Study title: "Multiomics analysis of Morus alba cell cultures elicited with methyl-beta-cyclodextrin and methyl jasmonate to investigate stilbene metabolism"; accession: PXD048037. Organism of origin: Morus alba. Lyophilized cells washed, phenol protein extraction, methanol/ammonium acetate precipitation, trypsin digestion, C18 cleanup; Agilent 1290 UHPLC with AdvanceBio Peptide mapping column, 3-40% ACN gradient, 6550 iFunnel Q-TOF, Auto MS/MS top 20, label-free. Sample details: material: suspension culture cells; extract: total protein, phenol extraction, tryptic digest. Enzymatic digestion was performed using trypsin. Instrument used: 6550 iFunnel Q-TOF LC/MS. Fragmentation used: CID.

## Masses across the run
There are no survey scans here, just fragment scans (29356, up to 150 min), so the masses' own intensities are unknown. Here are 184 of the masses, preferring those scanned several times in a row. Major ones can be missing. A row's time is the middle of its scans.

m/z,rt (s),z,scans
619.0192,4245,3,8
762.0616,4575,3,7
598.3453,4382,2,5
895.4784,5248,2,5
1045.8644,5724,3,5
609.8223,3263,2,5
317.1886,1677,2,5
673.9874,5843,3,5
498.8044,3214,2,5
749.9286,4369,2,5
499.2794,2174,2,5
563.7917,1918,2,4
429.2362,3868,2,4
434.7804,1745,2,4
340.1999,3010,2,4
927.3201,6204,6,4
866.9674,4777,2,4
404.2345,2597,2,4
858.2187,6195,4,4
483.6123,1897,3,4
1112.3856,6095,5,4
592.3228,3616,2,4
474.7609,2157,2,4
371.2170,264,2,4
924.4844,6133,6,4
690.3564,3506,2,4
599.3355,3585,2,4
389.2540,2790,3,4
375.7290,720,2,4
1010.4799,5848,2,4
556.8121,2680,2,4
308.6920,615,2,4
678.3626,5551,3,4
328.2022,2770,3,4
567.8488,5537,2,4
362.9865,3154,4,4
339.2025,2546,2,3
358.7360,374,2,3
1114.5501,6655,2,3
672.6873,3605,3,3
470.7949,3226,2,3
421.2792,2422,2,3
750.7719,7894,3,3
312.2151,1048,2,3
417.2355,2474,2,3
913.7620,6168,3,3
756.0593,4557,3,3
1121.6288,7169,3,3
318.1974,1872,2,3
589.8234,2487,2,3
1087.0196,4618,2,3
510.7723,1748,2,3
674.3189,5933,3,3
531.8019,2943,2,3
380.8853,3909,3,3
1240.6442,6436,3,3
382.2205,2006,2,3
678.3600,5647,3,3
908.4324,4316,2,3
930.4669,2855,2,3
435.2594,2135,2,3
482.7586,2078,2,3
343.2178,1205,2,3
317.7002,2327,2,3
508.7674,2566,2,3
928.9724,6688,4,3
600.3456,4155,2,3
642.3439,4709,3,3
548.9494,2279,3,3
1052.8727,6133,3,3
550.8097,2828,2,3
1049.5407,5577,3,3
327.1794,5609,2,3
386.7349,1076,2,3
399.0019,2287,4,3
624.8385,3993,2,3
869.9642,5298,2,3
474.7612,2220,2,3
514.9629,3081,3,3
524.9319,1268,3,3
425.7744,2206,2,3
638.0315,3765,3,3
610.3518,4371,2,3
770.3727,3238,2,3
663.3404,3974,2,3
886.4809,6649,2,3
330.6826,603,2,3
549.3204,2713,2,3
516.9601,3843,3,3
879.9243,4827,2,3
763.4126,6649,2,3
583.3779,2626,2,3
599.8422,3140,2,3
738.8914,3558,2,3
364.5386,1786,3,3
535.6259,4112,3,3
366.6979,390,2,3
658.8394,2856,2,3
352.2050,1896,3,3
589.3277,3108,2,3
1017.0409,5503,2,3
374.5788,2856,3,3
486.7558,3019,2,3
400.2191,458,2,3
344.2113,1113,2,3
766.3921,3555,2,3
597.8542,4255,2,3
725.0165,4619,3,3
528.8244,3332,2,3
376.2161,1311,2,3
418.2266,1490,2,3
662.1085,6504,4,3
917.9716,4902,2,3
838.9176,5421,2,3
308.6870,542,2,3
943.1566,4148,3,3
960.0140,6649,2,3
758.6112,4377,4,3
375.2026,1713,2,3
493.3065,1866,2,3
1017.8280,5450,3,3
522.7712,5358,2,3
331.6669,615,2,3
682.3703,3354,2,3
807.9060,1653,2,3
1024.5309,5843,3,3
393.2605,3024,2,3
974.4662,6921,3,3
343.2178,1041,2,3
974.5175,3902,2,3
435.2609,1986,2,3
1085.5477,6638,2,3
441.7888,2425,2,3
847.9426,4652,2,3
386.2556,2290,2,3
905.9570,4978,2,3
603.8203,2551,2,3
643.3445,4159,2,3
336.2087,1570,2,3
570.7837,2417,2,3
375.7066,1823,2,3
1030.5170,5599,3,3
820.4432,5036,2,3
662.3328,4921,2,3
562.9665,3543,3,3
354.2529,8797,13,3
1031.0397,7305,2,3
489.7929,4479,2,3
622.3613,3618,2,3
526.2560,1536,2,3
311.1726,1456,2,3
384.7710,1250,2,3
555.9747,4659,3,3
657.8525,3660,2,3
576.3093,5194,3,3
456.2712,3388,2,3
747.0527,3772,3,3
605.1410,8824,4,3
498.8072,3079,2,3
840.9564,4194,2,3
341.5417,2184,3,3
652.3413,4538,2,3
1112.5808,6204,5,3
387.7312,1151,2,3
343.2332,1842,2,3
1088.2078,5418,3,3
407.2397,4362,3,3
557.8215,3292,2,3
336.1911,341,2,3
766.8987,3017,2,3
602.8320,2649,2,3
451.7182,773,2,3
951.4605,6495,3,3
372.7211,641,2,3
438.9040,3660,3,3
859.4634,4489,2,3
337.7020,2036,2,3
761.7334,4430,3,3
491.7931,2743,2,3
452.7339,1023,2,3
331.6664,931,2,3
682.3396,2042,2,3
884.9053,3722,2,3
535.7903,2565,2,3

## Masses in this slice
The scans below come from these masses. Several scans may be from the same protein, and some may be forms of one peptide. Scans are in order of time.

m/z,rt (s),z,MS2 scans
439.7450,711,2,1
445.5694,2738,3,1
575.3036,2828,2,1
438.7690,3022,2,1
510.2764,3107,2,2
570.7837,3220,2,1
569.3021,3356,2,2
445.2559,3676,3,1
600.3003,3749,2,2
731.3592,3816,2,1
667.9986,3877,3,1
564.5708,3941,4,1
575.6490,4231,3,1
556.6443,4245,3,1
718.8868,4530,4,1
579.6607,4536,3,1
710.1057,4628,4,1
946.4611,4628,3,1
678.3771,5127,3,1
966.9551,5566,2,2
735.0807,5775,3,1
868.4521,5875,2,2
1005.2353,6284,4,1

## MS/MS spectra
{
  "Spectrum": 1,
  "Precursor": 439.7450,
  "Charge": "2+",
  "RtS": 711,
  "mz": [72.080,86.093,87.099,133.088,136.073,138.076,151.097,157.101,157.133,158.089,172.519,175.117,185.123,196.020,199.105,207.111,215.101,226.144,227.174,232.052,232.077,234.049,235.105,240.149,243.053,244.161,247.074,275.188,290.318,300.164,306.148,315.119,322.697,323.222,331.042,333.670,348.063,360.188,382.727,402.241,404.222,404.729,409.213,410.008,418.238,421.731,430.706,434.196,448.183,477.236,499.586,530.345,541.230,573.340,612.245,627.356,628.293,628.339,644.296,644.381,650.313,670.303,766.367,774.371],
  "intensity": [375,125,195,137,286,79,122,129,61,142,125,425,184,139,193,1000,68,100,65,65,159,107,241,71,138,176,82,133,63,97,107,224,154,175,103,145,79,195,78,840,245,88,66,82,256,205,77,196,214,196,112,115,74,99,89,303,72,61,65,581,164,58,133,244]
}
First choice: AYAK(+43.01)QVR (85%)
Matched peaks: {"207.11": "a2", "402.24": "y3", "644.38": "y5", "175.12": "y1", "72.08": "imm V", "627.36": "y5-17", "136.07": "imm Y", "404.22": "y6^2+", "235.11": "b2", "477.24": "b4", "322.70": "y5^2+", "158.09": "y1-17", "573.34": "y4"}

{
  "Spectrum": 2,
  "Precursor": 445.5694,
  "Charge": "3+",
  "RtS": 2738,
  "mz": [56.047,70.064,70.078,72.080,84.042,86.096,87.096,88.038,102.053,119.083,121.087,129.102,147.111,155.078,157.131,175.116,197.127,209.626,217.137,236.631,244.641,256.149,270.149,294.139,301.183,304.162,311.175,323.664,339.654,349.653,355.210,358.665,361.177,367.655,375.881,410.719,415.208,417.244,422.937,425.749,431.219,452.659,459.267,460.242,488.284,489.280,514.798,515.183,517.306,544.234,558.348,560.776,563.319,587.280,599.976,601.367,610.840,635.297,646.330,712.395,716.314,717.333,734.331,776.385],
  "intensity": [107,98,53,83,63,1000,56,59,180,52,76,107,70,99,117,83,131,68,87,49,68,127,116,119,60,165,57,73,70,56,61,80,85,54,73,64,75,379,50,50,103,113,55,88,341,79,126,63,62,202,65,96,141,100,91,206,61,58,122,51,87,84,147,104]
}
First choice: EKFEAELALER (98%)
Matched peaks: {"86.10": "imm L/I", "417.24": "y3", "488.28": "y4", "601.37": "y5", "102.05": "a1", "304.16": "y2", "734.33": "b6", "294.14": "b5-18^2+", "587.28": "b5-18", "716.31": "b6-18", "175.12": "y1", "358.67": "b6-18^2+", "415.21": "b7-18^2+", "244.64": "y4^2+", "301.18": "y5^2+", "712.40": "y6-18"}

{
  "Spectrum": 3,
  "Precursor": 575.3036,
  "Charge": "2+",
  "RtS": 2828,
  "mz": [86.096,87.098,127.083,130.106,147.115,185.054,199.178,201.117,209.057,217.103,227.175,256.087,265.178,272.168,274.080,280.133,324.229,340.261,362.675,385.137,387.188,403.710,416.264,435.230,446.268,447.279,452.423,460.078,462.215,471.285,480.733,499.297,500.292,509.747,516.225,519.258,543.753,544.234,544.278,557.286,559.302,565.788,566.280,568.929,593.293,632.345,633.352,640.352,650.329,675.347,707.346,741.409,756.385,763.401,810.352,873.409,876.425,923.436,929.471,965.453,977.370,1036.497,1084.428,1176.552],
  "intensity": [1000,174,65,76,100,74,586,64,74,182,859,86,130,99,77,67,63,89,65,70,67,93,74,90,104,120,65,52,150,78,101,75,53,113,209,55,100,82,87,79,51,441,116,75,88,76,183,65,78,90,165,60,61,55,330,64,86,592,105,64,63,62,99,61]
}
First choice: LIICGGSAYPR (90%)
Matched peaks: {"86.10": "imm L/I", "227.18": "b2", "923.44": "y9", "199.18": "a2", "810.35": "y8", "87.10": "imm L/I iso1", "707.35": "y7", "462.22": "y9^2+", "272.17": "y2", "435.23": "y3", "340.26": "b3", "593.29": "y5", "650.33": "y6", "500.29": "b5"}

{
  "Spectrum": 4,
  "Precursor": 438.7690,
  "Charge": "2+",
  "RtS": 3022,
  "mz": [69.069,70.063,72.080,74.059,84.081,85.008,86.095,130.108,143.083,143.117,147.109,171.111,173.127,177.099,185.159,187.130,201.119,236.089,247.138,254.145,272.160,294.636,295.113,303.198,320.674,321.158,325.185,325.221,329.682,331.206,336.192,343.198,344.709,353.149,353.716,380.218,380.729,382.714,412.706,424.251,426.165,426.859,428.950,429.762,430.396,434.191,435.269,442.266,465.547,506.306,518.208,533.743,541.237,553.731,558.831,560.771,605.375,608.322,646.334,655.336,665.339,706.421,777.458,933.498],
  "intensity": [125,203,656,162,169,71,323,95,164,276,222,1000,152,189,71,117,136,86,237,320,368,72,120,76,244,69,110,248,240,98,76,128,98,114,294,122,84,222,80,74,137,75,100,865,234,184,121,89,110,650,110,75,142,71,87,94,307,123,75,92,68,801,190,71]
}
First choice: VATVAFLR (99%)
Matched peaks: {"171.11": "b2", "429.76": "precursor-18^2+", "706.42": "y6", "72.08": "imm V", "506.31": "y4", "272.16": "b3", "86.10": "imm L/I", "605.38": "y5", "353.72": "y6^2+", "143.12": "a2", "777.46": "y7", "74.06": "imm T", "343.20": "internal ATVA", "435.27": "y3", "344.71": "y6-18^2+", "442.27": "b5", "424.25": "b5-18"}

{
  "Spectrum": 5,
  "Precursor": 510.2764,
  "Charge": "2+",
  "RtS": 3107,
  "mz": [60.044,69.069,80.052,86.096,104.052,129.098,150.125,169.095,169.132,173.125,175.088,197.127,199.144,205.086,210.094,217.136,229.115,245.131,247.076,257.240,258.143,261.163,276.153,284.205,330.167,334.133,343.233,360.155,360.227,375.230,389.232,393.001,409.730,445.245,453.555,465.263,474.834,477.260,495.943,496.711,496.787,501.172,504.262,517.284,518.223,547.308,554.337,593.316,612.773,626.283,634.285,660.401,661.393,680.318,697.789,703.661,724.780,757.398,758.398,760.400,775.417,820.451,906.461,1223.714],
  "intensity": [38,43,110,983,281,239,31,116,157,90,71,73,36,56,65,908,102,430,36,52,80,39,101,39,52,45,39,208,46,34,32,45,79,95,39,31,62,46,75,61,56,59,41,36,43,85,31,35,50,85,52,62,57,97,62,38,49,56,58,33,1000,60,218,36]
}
First choice: IMDIASLEK (99%)
Matched peaks: {"775.42": "y7", "86.10": "imm L/I", "217.14": "a2", "245.13": "b2", "104.05": "imm M", "906.46": "y8", "360.16": "b3", "276.15": "y2", "547.31": "y5", "258.14": "y2-18", "660.40": "y6", "758.40": "y7-17", "757.40": "y7-18", "330.17": "internal SLE", "60.04": "imm S", "247.08": "internal MD", "389.23": "y3"}

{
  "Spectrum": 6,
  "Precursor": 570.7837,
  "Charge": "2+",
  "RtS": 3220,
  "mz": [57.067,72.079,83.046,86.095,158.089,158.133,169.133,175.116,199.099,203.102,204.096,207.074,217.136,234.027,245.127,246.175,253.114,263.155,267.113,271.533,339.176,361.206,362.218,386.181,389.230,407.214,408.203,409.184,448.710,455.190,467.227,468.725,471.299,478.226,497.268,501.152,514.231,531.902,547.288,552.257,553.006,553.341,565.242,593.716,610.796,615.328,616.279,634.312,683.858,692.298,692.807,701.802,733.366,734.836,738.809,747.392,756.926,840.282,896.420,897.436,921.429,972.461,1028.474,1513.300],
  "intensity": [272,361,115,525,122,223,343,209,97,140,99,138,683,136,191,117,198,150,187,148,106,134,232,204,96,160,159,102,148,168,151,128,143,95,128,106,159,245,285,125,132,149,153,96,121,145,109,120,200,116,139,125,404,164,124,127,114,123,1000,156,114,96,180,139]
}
First choice: IMYWDAVSR (90%)
Matched peaks: {"896.42": "y7", "217.14": "a2", "86.10": "imm L/I", "733.37": "y6", "72.08": "imm V", "547.29": "y5", "175.12": "y1", "245.13": "b2", "514.23": "y8^2+", "408.20": "b3", "448.71": "y7^2+", "158.09": "y1-17"}

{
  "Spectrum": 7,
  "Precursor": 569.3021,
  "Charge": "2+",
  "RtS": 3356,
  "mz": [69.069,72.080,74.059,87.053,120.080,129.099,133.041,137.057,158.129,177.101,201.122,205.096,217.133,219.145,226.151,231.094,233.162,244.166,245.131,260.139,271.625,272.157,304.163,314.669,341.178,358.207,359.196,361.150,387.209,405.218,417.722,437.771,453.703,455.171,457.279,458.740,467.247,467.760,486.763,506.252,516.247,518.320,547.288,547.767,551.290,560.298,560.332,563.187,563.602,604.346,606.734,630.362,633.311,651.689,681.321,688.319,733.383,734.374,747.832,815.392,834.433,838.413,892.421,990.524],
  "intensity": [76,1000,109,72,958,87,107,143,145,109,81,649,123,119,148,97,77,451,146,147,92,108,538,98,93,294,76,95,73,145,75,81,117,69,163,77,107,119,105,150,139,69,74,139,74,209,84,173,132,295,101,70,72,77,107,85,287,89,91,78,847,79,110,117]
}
First choice: FGVTEFVNPK (99%)
Matched peaks: {"72.08": "imm V", "120.08": "imm F", "834.43": "y7", "205.10": "b2", "304.16": "b3", "244.17": "y2", "604.35": "y5", "358.21": "y3", "733.38": "y6", "560.30": "precursor-18^2+", "457.28": "y4", "405.22": "b4", "516.25": "b5-18", "990.52": "y9", "177.10": "a2", "74.06": "imm T", "681.32": "b6", "467.25": "y8^2+", "486.76": "y9-18^2+", "341.18": "y3-17", "201.12": "internal VT", "458.74": "y8-17^2+", "417.72": "y7^2+", "387.21": "b4-18"}

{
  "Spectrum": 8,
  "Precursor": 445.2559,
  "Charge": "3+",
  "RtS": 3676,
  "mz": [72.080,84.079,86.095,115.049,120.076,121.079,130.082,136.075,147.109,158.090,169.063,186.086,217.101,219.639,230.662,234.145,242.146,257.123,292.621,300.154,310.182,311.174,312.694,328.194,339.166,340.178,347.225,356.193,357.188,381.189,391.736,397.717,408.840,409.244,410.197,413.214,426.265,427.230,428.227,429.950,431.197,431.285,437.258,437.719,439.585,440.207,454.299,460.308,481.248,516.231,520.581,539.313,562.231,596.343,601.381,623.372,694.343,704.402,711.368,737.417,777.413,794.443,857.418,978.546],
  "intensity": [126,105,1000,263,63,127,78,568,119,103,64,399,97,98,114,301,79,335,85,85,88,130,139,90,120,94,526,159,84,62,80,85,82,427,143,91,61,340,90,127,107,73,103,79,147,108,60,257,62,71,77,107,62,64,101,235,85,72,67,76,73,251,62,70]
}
First choice: ANAVALGNYLISK (99%)
Matched peaks: {"86.10": "imm L/I", "136.08": "imm Y", "347.23": "y3", "186.09": "b2", "427.23": "b5", "257.12": "b3", "234.15": "y2", "460.31": "y4", "794.44": "y7", "623.37": "y5", "356.19": "b4", "439.59": "precursor-17^3+", "410.20": "b5-17", "72.08": "imm V", "339.17": "b4-17", "147.11": "y1", "230.66": "y4^2+", "539.31": "y10^2+", "84.08": "imm K-17", "158.09": "a2", "328.19": "a4", "694.34": "b8-17", "397.72": "y7^2+", "737.42": "y6", "777.41": "y7-17", "978.55": "y9", "711.37": "b8", "169.06": "b2-17", "857.42": "b9-17"}

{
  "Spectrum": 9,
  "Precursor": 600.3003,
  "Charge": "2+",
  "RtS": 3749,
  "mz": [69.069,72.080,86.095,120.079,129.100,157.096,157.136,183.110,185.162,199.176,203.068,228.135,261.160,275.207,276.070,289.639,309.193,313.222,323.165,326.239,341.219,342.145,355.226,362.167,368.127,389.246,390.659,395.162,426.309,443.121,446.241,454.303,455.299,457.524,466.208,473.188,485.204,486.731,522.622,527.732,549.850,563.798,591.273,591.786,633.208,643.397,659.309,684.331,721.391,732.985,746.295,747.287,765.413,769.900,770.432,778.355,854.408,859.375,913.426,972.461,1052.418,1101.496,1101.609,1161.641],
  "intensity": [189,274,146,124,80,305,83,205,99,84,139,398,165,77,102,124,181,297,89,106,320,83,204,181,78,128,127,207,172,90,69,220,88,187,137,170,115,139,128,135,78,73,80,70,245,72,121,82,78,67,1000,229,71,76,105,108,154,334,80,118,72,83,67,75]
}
First choice: VGALLLC(+57.02)DMAH (99%)
Matched peaks: {"746.30": "y6", "228.14": "b3", "859.38": "y7", "341.22": "b4", "157.10": "b2", "313.22": "a4", "72.08": "imm V", "633.21": "y5", "454.30": "b5", "426.31": "a5", "473.19": "y4", "86.10": "imm L/I", "486.73": "y8^2+", "972.46": "y8", "129.10": "a2", "591.79": "precursor-17^2+"}

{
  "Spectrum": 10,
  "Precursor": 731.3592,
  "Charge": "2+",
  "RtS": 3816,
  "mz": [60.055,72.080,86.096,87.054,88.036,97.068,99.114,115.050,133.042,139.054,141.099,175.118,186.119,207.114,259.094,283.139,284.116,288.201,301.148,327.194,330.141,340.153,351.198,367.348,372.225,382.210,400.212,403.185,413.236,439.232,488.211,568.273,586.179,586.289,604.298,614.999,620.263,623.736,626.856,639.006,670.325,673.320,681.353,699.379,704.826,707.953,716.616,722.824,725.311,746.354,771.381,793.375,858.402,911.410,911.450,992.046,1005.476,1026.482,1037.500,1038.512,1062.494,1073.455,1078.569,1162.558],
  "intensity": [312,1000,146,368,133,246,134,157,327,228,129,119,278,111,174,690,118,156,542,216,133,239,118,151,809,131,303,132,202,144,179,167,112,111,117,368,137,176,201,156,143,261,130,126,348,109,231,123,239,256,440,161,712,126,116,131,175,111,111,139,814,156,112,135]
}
First choice: VSNVGFSTSFNFR (99%)
Matched peaks: {"72.08": "imm V", "1062.49": "y9", "858.40": "y7", "283.14": "b3-18", "301.15": "b3", "771.38": "y6", "87.05": "imm N", "400.21": "b4", "673.32": "b7-18", "1005.48": "y8", "439.23": "b5-18", "670.33": "y5", "382.21": "b4-18", "175.12": "y1", "604.30": "b6", "586.29": "b6-18", "1026.48": "b10"}

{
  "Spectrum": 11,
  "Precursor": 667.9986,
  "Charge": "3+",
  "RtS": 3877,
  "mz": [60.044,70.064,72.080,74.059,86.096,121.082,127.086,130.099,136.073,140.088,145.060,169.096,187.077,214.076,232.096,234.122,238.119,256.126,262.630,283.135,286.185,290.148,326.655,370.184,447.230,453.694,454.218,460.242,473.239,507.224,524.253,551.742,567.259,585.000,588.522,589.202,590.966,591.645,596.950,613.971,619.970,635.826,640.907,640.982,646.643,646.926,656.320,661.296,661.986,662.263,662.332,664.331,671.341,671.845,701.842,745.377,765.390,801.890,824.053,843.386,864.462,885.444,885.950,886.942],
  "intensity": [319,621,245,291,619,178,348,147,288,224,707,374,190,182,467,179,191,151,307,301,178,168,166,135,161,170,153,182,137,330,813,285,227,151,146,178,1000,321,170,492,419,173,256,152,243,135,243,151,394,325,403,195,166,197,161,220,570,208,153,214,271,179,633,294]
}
First choice: SGSPANFAAYTAVLQPHDR (99%)
Matched peaks: {"590.97": "y16^3+", "524.25": "y4", "145.06": "b2", "885.95": "y16^2+", "70.06": "imm P", "86.10": "imm L/I", "765.39": "y6", "232.10": "b3", "662.33": "precursor-17^3+", "661.99": "precursor-18^3+", "169.10": "internal PA", "507.22": "y4-17", "60.04": "a1", "262.63": "y4^2+", "74.06": "imm T", "136.07": "imm Y", "864.46": "y7", "72.08": "imm V", "801.89": "y14^2+", "671.85": "y12^2+ iso1", "238.12": "internal SPA-18", "214.08": "b3-18", "635.83": "y11^2+", "290.15": "y2", "671.34": "y12^2+", "326.66": "y5^2+", "256.13": "internal SPA", "661.30": "b7"}

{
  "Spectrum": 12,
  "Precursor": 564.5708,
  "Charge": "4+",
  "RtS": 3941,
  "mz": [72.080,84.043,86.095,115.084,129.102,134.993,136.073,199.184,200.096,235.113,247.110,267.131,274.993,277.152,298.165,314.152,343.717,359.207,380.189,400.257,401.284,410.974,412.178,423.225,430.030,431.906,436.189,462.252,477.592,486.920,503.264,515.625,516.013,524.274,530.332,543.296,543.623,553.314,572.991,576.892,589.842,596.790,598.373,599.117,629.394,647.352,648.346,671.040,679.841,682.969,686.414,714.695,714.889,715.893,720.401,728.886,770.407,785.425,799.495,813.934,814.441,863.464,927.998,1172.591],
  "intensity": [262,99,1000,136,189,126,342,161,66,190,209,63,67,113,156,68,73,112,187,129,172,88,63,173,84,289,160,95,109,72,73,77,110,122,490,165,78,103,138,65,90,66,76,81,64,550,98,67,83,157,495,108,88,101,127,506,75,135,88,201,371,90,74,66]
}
First choice: VGKPHVAVHGPVDYLGVEILR (90%)
Matched peaks: {"86.10": "imm L/I", "647.35": "b13^2+", "728.89": "b14^2+", "686.41": "y6", "530.33": "y4", "814.44": "b16^2+ iso1", "136.07": "imm Y", "431.91": "b13^3+", "72.08": "imm V", "813.93": "b16^2+", "129.10": "a2", "401.28": "y3", "785.43": "b15^2+", "400.26": "y7^2+", "277.15": "internal YL", "84.04": "imm E-18", "863.46": "b17^2+", "589.84": "b12^2+", "799.50": "y7", "928.00": "b18^2+", "343.72": "y6^2+", "629.39": "y5"}

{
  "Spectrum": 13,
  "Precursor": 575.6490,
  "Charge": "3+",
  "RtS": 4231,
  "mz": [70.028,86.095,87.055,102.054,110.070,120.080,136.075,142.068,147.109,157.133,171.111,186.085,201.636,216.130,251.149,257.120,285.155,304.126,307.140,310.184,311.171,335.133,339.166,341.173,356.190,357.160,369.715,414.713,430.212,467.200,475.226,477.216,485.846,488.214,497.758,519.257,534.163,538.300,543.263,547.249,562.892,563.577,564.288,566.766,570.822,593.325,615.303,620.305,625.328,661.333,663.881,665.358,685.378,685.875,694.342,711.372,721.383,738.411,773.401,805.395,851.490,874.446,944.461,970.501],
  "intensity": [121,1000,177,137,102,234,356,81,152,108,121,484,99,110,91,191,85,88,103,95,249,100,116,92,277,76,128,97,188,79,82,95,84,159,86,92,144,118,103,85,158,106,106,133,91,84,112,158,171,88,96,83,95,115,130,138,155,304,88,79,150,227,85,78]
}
First choice: ANAVALGNYLISK(+43.01)GYK (45%) or ANAVALGNYLISKGYK(+43.01) (40%)
Matched peaks (first sequence): {"86.10": "imm L/I", "186.09": "b2", "136.08": "imm Y", "738.41": "y6", "356.19": "b4", "874.45": "b9", "257.12": "b3", "87.06": "imm N", "625.33": "y5", "721.38": "y6-17", "851.49": "y7", "711.37": "b8", "694.34": "b8-17", "369.72": "y6^2+", "171.11": "internal AV", "538.30": "y4", "339.17": "b4-17", "685.88": "y12^2+ iso1", "335.13": "internal GNY", "685.38": "y12^2+", "285.16": "internal NAV", "593.33": "y10^2+", "970.50": "b10-17"}

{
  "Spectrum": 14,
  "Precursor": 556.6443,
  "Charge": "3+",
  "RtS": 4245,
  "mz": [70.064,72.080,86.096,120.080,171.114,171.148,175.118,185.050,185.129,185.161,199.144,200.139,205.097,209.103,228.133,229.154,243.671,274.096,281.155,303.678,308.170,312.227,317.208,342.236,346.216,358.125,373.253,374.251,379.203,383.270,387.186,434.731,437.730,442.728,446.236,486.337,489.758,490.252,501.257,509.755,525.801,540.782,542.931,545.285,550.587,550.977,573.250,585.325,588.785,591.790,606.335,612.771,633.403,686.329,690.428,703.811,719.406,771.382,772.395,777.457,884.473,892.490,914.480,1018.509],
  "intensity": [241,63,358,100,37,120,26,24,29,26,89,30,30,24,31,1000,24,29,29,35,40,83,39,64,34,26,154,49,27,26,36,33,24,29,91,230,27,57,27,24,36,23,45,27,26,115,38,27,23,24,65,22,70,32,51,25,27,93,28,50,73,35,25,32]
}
First choice: GLHAINLGDSGFIVVR (99%)
Matched peaks: {"86.10": "imm L/I", "486.34": "y4", "373.25": "y3", "550.98": "precursor-17^3+", "120.08": "imm F", "446.24": "b9^2+", "312.23": "internal IVV", "633.40": "y5", "606.34": "b6", "72.08": "imm V", "690.43": "y6", "777.46": "y7", "308.17": "b3", "317.21": "y5^2+", "171.11": "b2", "892.49": "y8", "1018.51": "b11-17", "719.41": "b7", "379.20": "b4", "489.76": "b10^2+", "175.12": "y1", "591.79": "b12^2+", "509.76": "b11-17^2+", "437.73": "b9-17^2+", "243.67": "y4^2+"}

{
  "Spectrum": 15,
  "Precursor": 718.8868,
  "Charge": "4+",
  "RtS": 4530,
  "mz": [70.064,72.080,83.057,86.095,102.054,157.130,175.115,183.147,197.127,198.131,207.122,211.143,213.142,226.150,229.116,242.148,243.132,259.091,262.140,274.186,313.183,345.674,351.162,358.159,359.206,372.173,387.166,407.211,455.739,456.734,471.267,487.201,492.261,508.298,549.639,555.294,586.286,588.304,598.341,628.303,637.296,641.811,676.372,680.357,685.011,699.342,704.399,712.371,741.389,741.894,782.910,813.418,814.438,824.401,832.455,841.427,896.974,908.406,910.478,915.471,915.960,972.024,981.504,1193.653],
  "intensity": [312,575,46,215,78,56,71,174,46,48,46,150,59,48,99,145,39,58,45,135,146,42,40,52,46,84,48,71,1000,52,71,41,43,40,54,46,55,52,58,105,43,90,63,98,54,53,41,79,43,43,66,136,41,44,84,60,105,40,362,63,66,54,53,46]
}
First choice: AAVAWEAGKPLVIEEVEVAPPQANEVR (99%)
Matched peaks: {"455.74": "y8^2+", "72.08": "imm V", "910.48": "y8", "70.06": "imm P", "86.10": "imm L/I", "183.15": "internal PL-28", "211.14": "internal PL", "313.18": "b4", "242.15": "b3", "813.42": "y7", "274.19": "y2", "896.97": "b17^2+", "628.30": "b6", "229.12": "internal EV", "832.46": "b16^2+", "372.17": "internal IEE", "102.05": "imm E", "407.21": "y7^2+", "175.12": "y1", "782.91": "b15^2+", "259.09": "internal EE", "699.34": "b7", "981.50": "b10", "588.30": "y5", "358.16": "internal EEV", "387.17": "internal AWE", "1193.65": "b12", "487.20": "internal EEVE", "243.13": "internal IE"}

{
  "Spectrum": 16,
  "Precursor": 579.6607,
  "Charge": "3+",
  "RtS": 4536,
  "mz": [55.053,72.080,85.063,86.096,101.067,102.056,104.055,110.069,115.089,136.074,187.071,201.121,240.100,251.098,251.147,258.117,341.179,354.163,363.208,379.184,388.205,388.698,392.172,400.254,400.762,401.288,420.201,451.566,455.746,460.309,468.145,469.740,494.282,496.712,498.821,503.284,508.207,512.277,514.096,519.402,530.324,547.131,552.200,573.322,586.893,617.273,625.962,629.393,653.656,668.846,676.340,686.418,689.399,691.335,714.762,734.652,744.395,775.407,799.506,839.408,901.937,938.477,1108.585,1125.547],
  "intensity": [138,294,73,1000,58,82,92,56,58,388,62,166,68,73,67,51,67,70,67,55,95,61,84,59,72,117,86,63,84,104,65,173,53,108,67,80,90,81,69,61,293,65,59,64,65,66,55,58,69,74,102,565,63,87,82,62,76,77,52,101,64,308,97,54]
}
Against scan 12, this peptide measures about 518.29 Da lighter. Shared peaks include that scan's y3, y4, y5, y6, y7 and y7^2+. Shifted by that mass, divided by the ion's charge: that scan's b13^2+ to 388.21 (b8^2+ here), b14^2+ to 469.74 (b9^2+ here), b18^2+ to 668.85 (b13^2+ here).
First choice: VAVHGPVDYLGVEILR (85%)
Matched peaks: {"86.10": "imm L/I", "686.42": "y6", "136.07": "imm Y", "938.48": "b9", "72.08": "imm V", "530.32": "y4", "469.74": "b9^2+", "401.29": "y3", "1108.59": "b11", "388.21": "b8^2+", "102.06": "imm E", "775.41": "b8", "668.85": "b13^2+", "400.25": "y7^2+", "629.39": "y5", "110.07": "imm H", "799.51": "y7"}

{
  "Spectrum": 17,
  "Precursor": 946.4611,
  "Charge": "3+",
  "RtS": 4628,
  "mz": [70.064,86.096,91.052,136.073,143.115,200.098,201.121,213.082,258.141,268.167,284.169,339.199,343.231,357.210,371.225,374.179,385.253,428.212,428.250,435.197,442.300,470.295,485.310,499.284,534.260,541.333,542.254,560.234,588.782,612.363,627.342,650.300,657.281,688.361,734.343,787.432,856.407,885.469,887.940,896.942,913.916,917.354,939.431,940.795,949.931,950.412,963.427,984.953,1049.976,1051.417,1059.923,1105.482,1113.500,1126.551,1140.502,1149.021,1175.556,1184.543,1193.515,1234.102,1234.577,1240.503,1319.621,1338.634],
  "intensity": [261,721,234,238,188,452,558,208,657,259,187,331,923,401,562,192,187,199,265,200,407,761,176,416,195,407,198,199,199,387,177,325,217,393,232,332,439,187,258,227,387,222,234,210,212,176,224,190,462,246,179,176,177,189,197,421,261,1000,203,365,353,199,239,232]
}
First choice: ISGLVAAQEAADPFEYC(+57.02)DIVTTTTHK (99%)
Matched peaks: {"1184.54": "y21^2+", "343.23": "a4", "470.30": "b5", "86.10": "imm L/I", "258.14": "b3", "371.23": "b4", "201.12": "b2", "856.41": "y14^2+", "1149.02": "y20^2+", "541.33": "b6", "442.30": "a5", "357.21": "internal SGLV", "688.36": "y6", "612.36": "b7", "913.92": "y15^2+", "787.43": "y7", "1175.56": "y10", "70.06": "imm P", "136.07": "imm Y", "734.34": "y12^2+", "1338.63": "y11", "940.80": "precursor-17^3+", "1140.50": "y20-17^2+", "984.95": "y17^2+", "284.17": "y2", "1113.50": "y19^2+"}

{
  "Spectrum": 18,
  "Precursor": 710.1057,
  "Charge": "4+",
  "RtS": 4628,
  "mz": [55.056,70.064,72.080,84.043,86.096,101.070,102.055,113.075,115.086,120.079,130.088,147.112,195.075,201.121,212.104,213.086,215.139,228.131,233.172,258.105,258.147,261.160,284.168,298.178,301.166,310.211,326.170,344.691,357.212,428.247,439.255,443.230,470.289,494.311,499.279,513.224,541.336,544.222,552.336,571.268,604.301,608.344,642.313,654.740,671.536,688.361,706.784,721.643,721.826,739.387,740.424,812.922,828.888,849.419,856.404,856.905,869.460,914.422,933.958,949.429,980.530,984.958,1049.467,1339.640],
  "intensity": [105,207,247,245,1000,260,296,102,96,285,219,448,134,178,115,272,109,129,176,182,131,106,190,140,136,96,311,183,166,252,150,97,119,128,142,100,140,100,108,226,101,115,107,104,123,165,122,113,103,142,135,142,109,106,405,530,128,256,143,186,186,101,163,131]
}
The same neutral mass as scan 17, at another charge and at about the same time. Shared peaks include scan 17's b2, b3, b5, b6, y2, y6, y14^2+ and y17^2+.
First choice: ISGLVAAQEAADPFEYC(+57.02)DIVTTTTHK (85%)
Matched peaks: {"86.10": "imm L/I", "856.91": "y14^2+ iso1", "147.11": "y1", "856.40": "y14^2+", "102.06": "imm E", "120.08": "imm F", "213.09": "internal DP", "101.07": "imm Q", "72.08": "imm V", "84.04": "imm E-18", "571.27": "y14^3+", "130.09": "y1-17", "70.06": "imm P", "284.17": "y2", "949.43": "y16^2+", "344.69": "y6^2+", "258.11": "internal QE", "201.12": "b2", "357.21": "internal SGLV", "688.36": "y6", "1049.47": "y18^2+", "541.34": "b6", "740.42": "b8", "258.15": "b3", "869.46": "b9", "470.29": "b5", "984.96": "y17^2+"}

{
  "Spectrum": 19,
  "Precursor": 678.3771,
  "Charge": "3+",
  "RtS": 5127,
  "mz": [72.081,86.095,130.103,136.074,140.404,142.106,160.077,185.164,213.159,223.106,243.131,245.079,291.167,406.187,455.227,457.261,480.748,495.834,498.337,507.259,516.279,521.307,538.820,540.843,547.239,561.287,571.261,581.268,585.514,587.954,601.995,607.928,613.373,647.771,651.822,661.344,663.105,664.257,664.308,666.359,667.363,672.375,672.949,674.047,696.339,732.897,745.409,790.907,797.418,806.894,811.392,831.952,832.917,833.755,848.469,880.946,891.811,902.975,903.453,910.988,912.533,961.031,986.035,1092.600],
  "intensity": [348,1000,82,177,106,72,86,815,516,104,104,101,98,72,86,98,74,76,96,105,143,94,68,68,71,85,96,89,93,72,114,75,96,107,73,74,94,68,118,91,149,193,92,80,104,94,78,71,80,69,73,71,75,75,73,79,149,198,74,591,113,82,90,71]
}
First choice: LVTGGTENHLVLWDLRPL (65%)
Matched peaks: {"86.10": "imm L/I", "185.16": "a2", "910.99": "y16^2+", "213.16": "b2", "72.08": "imm V", "902.98": "b16^2+", "672.38": "precursor-18^3+", "912.53": "y7", "613.37": "y5", "498.34": "y4", "455.23": "b9^2+", "831.95": "y14^2+"}

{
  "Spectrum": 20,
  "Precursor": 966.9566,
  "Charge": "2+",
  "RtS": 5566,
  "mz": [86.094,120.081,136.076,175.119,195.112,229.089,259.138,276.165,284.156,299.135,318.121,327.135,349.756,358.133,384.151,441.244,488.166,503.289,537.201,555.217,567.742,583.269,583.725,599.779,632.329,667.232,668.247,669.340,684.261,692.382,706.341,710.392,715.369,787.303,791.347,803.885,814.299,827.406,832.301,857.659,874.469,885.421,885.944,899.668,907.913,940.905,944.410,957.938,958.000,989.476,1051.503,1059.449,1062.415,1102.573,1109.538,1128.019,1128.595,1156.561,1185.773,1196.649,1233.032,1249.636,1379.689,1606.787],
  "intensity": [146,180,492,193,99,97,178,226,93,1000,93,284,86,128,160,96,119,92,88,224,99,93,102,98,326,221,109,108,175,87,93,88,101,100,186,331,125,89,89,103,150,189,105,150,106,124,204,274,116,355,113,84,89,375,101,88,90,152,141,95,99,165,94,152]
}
First choice: YYGGNEFIDEIENLTR (99%)
Matched peaks: {"299.14": "a2", "136.08": "imm Y", "1102.57": "y9", "989.48": "y8", "803.89": "y14^2+", "632.33": "y5", "327.14": "b2", "957.94": "precursor-18^2+", "276.17": "y2", "555.22": "b5", "667.23": "b6-17", "944.41": "b8", "175.12": "y1", "885.42": "y15^2+", "120.08": "imm F", "259.14": "y2-17", "684.26": "b6", "1249.64": "y10", "384.15": "b3", "1606.79": "y14", "874.47": "y7", "86.09": "imm L/I", "358.13": "internal GGNE", "814.30": "b7-17", "503.29": "y4", "537.20": "b5-18", "1059.45": "b9"}

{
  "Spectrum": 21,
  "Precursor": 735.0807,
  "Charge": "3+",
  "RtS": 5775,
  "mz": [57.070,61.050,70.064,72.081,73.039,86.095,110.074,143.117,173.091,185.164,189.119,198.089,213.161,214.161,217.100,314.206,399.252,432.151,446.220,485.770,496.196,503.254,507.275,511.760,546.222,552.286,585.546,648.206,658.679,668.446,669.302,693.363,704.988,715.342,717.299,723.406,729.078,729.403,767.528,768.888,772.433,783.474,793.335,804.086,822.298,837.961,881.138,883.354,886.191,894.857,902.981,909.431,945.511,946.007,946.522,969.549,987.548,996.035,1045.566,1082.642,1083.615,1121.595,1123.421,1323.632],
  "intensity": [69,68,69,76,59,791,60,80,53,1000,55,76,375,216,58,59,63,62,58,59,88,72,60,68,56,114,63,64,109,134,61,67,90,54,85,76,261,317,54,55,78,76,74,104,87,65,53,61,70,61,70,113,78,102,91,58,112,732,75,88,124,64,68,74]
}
First choice: LVTGGTENHLVLWDLRPLGL (99%)
Matched peaks: {"185.16": "a2", "86.10": "imm L/I", "996.04": "y18^2+", "213.16": "b2", "729.40": "precursor-17^3+", "729.08": "precursor-18^3+", "668.45": "y6", "552.29": "b11-18^2+", "909.43": "b9", "946.01": "y17^2+ iso1", "1082.64": "y9", "945.51": "y17^2+", "783.47": "y7", "72.08": "imm V", "1045.57": "y19^2+", "503.25": "b10-17^2+", "902.98": "b16^2+", "70.06": "imm P", "511.76": "b10^2+", "837.96": "y14^2+", "1121.60": "b11", "314.21": "b3", "446.22": "b9-18^2+", "969.55": "y8"}

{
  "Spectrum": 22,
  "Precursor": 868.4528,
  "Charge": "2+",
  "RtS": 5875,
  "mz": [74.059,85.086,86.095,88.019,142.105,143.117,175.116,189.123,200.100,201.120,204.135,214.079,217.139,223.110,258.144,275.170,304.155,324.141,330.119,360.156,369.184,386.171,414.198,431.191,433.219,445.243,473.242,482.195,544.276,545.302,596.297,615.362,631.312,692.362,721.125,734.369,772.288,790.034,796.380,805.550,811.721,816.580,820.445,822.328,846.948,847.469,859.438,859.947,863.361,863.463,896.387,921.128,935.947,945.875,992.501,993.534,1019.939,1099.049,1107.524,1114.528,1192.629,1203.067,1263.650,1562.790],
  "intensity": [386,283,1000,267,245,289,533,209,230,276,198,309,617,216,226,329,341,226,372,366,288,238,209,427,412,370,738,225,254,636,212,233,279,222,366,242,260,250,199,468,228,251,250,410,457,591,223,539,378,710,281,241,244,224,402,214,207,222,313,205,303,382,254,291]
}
Against scan 5, the neutral mass is about 716.35 Da heavier. Recurring here: that scan's b3. Moved by the same mass: that scan's y2 to 992.50 (y7 here), y5 to 1263.65 (y10 here).
First choice: IMDIASLEK(+43.01)FLQER (90%)
Matched peaks: {"86.10": "imm L/I", "473.24": "b4", "863.46": "y6", "545.30": "y4", "217.14": "a2", "859.95": "precursor-17^2+", "175.12": "y1", "431.19": "internal MDIA", "992.50": "y7", "445.24": "a4", "360.16": "b3", "304.16": "y2", "1192.63": "y9", "631.31": "b6", "544.28": "b5", "1263.65": "y10", "859.44": "precursor-18^2+", "692.36": "y5", "596.30": "b10^2+", "414.20": "y3-18"}

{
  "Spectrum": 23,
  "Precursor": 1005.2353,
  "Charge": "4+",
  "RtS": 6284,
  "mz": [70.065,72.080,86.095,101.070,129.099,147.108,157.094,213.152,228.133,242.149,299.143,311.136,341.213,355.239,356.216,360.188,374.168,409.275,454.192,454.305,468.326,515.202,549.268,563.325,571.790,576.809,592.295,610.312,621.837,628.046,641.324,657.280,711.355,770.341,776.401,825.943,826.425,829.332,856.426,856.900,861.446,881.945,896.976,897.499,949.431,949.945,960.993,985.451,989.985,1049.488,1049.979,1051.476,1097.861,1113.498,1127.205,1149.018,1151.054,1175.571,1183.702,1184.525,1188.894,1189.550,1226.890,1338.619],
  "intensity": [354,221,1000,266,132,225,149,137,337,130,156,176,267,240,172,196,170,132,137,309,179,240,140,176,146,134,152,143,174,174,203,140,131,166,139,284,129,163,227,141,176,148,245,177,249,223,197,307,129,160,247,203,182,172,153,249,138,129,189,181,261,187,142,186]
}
Relative to scan 17, the neutral mass is about 1180.55 Da heavier. Shared peaks include that scan's y10, y11, y19^2+, y20^2+ and y21^2+.
First choice: VGALLLC(+57.02)DMAHISGLVAAQEAADPFEYC(+57.02)DIVTTTTHK (90%)
Matched peaks: {"86.10": "imm L/I", "70.07": "imm P", "228.13": "b3", "454.31": "b5", "825.94": "b16^2+", "341.21": "b4", "101.07": "imm Q", "1188.89": "y32^3+", "949.43": "y16^2+", "1149.02": "y20^2+", "896.98": "b18^2+", "72.08": "imm V", "960.99": "b19^2+", "1338.62": "y11", "1097.86": "y30^3+", "1184.53": "y21^2+", "861.45": "b17^2+", "1113.50": "y19^2+", "374.17": "internal PFE", "1049.49": "y18^2+", "157.09": "b2", "776.40": "b15^2+", "242.15": "internal GAL", "1175.57": "y10"}

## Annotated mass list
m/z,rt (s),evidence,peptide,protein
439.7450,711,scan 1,AYAK(+43.01)QVR,Serine hydroxymethyltransferase (W9RUJ2)
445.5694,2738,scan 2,EKFEAELALER,RWD domain-containing protein 1 (W9QFF9)
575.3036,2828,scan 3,LIICGGSAYPR,Serine hydroxymethyltransferase (W9RUJ2)
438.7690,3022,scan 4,VATVAFLR,Protein-lysine N-methyltransferase L484_027123 (W9S0Z4)
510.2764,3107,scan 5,IMDIASLEK,Large ribosomal subunit protein eL22 (W9QTY3)
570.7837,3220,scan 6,IMYWDAVSR,Protein-lysine N-methyltransferase L484_027123 (W9S0Z4)
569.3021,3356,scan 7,FGVTEFVNPK,Alcohol dehydrogenase 1 (W9SL73)
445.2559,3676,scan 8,ANAVALGNYLISK,Serine hydroxymethyltransferase (W9RUJ2)
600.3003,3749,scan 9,VGALLLC(+57.02)DMAH,Serine hydroxymethyltransferase (W9RUJ2)
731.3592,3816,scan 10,VSNVGFSTSFNFR,L-ascorbate oxidase-like protein (W9SSL4)
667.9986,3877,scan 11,SGSPANFAAYTAVLQPHDR,Serine hydroxymethyltransferase (W9RUJ2)
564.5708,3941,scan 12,VGKPHVAVHGPVDYLGVEILR,dihydroneopterin aldolase (W9RVJ2)
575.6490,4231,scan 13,ANAVALGNYLISK(+43.01)GYK (site uncertain),Serine hydroxymethyltransferase (W9RUJ2)
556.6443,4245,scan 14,GLHAINLGDSGFIVVR,Protein phosphatase (W9RJ97)
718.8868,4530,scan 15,AAVAWEAGKPLVIEEVEVAPPQANEVR,Alcohol dehydrogenase 1 (W9SL73)
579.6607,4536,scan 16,VAVHGPVDYLGVEILR,dihydroneopterin aldolase (W9RVJ2)
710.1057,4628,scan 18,ISGLVAAQEAADPFEYC(+57.02)DIVTTTTHK,Serine hydroxymethyltransferase (W9RUJ2)
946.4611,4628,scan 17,ISGLVAAQEAADPFEYC(+57.02)DIVTTTTHK,Serine hydroxymethyltransferase (W9RUJ2)
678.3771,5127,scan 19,LVTGGTENHLVLWDLRPL (uncertain),"Serine hydroxymethyltransferase (W9RUJ2), if the peptide is right"
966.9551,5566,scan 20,YYGGNEFIDEIENLTR,Serine hydroxymethyltransferase (W9RUJ2)
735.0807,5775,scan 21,LVTGGTENHLVLWDLRPLGL,Serine hydroxymethyltransferase (W9RUJ2)
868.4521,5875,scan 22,IMDIASLEK(+43.01)FLQER,Large ribosomal subunit protein eL22 (W9QTY3)
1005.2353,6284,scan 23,VGALLLC(+57.02)DMAHISGLVAAQEAADPFEYC(+57.02)DIVTTTTHK,Serine hydroxymethyltransferase (W9RUJ2)

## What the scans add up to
- Scans 1, 3, 8, 9, 11, 13, 17, 18, 20, 21 and 23: 10 peptides of Serine hydroxymethyltransferase (L484_026837, W9RUJ2, Morus notabilis). These scans cover residues 68-83, 105-123, 184-194, 208-244 and 313-355 of its 471 residues. Scan 19 may belong here too.
- Scans 4 and 6: 2 peptides of Protein-lysine N-methyltransferase L484_027123 (L484_027123, W9S0Z4, Morus notabilis). These scans cover residues 305-313 and 391-398 of its 399 residues.
- Scans 5 and 22: 2 peptides of Large ribosomal subunit protein eL22 (L484_000548, W9QTY3, Morus notabilis). These scans cover residues 30-43 of its 124 residues.
- Scans 7 and 15: 2 peptides of Alcohol dehydrogenase 1 (L484_000865, W9SL73, Morus notabilis). These scans cover residues 13-39 and 239-248 of its 441 residues.
- Scans 12 and 16: 2 peptides of dihydroneopterin aldolase (L484_016900, W9RVJ2, Morus notabilis). These scans cover residues 64-84 of its 92 residues.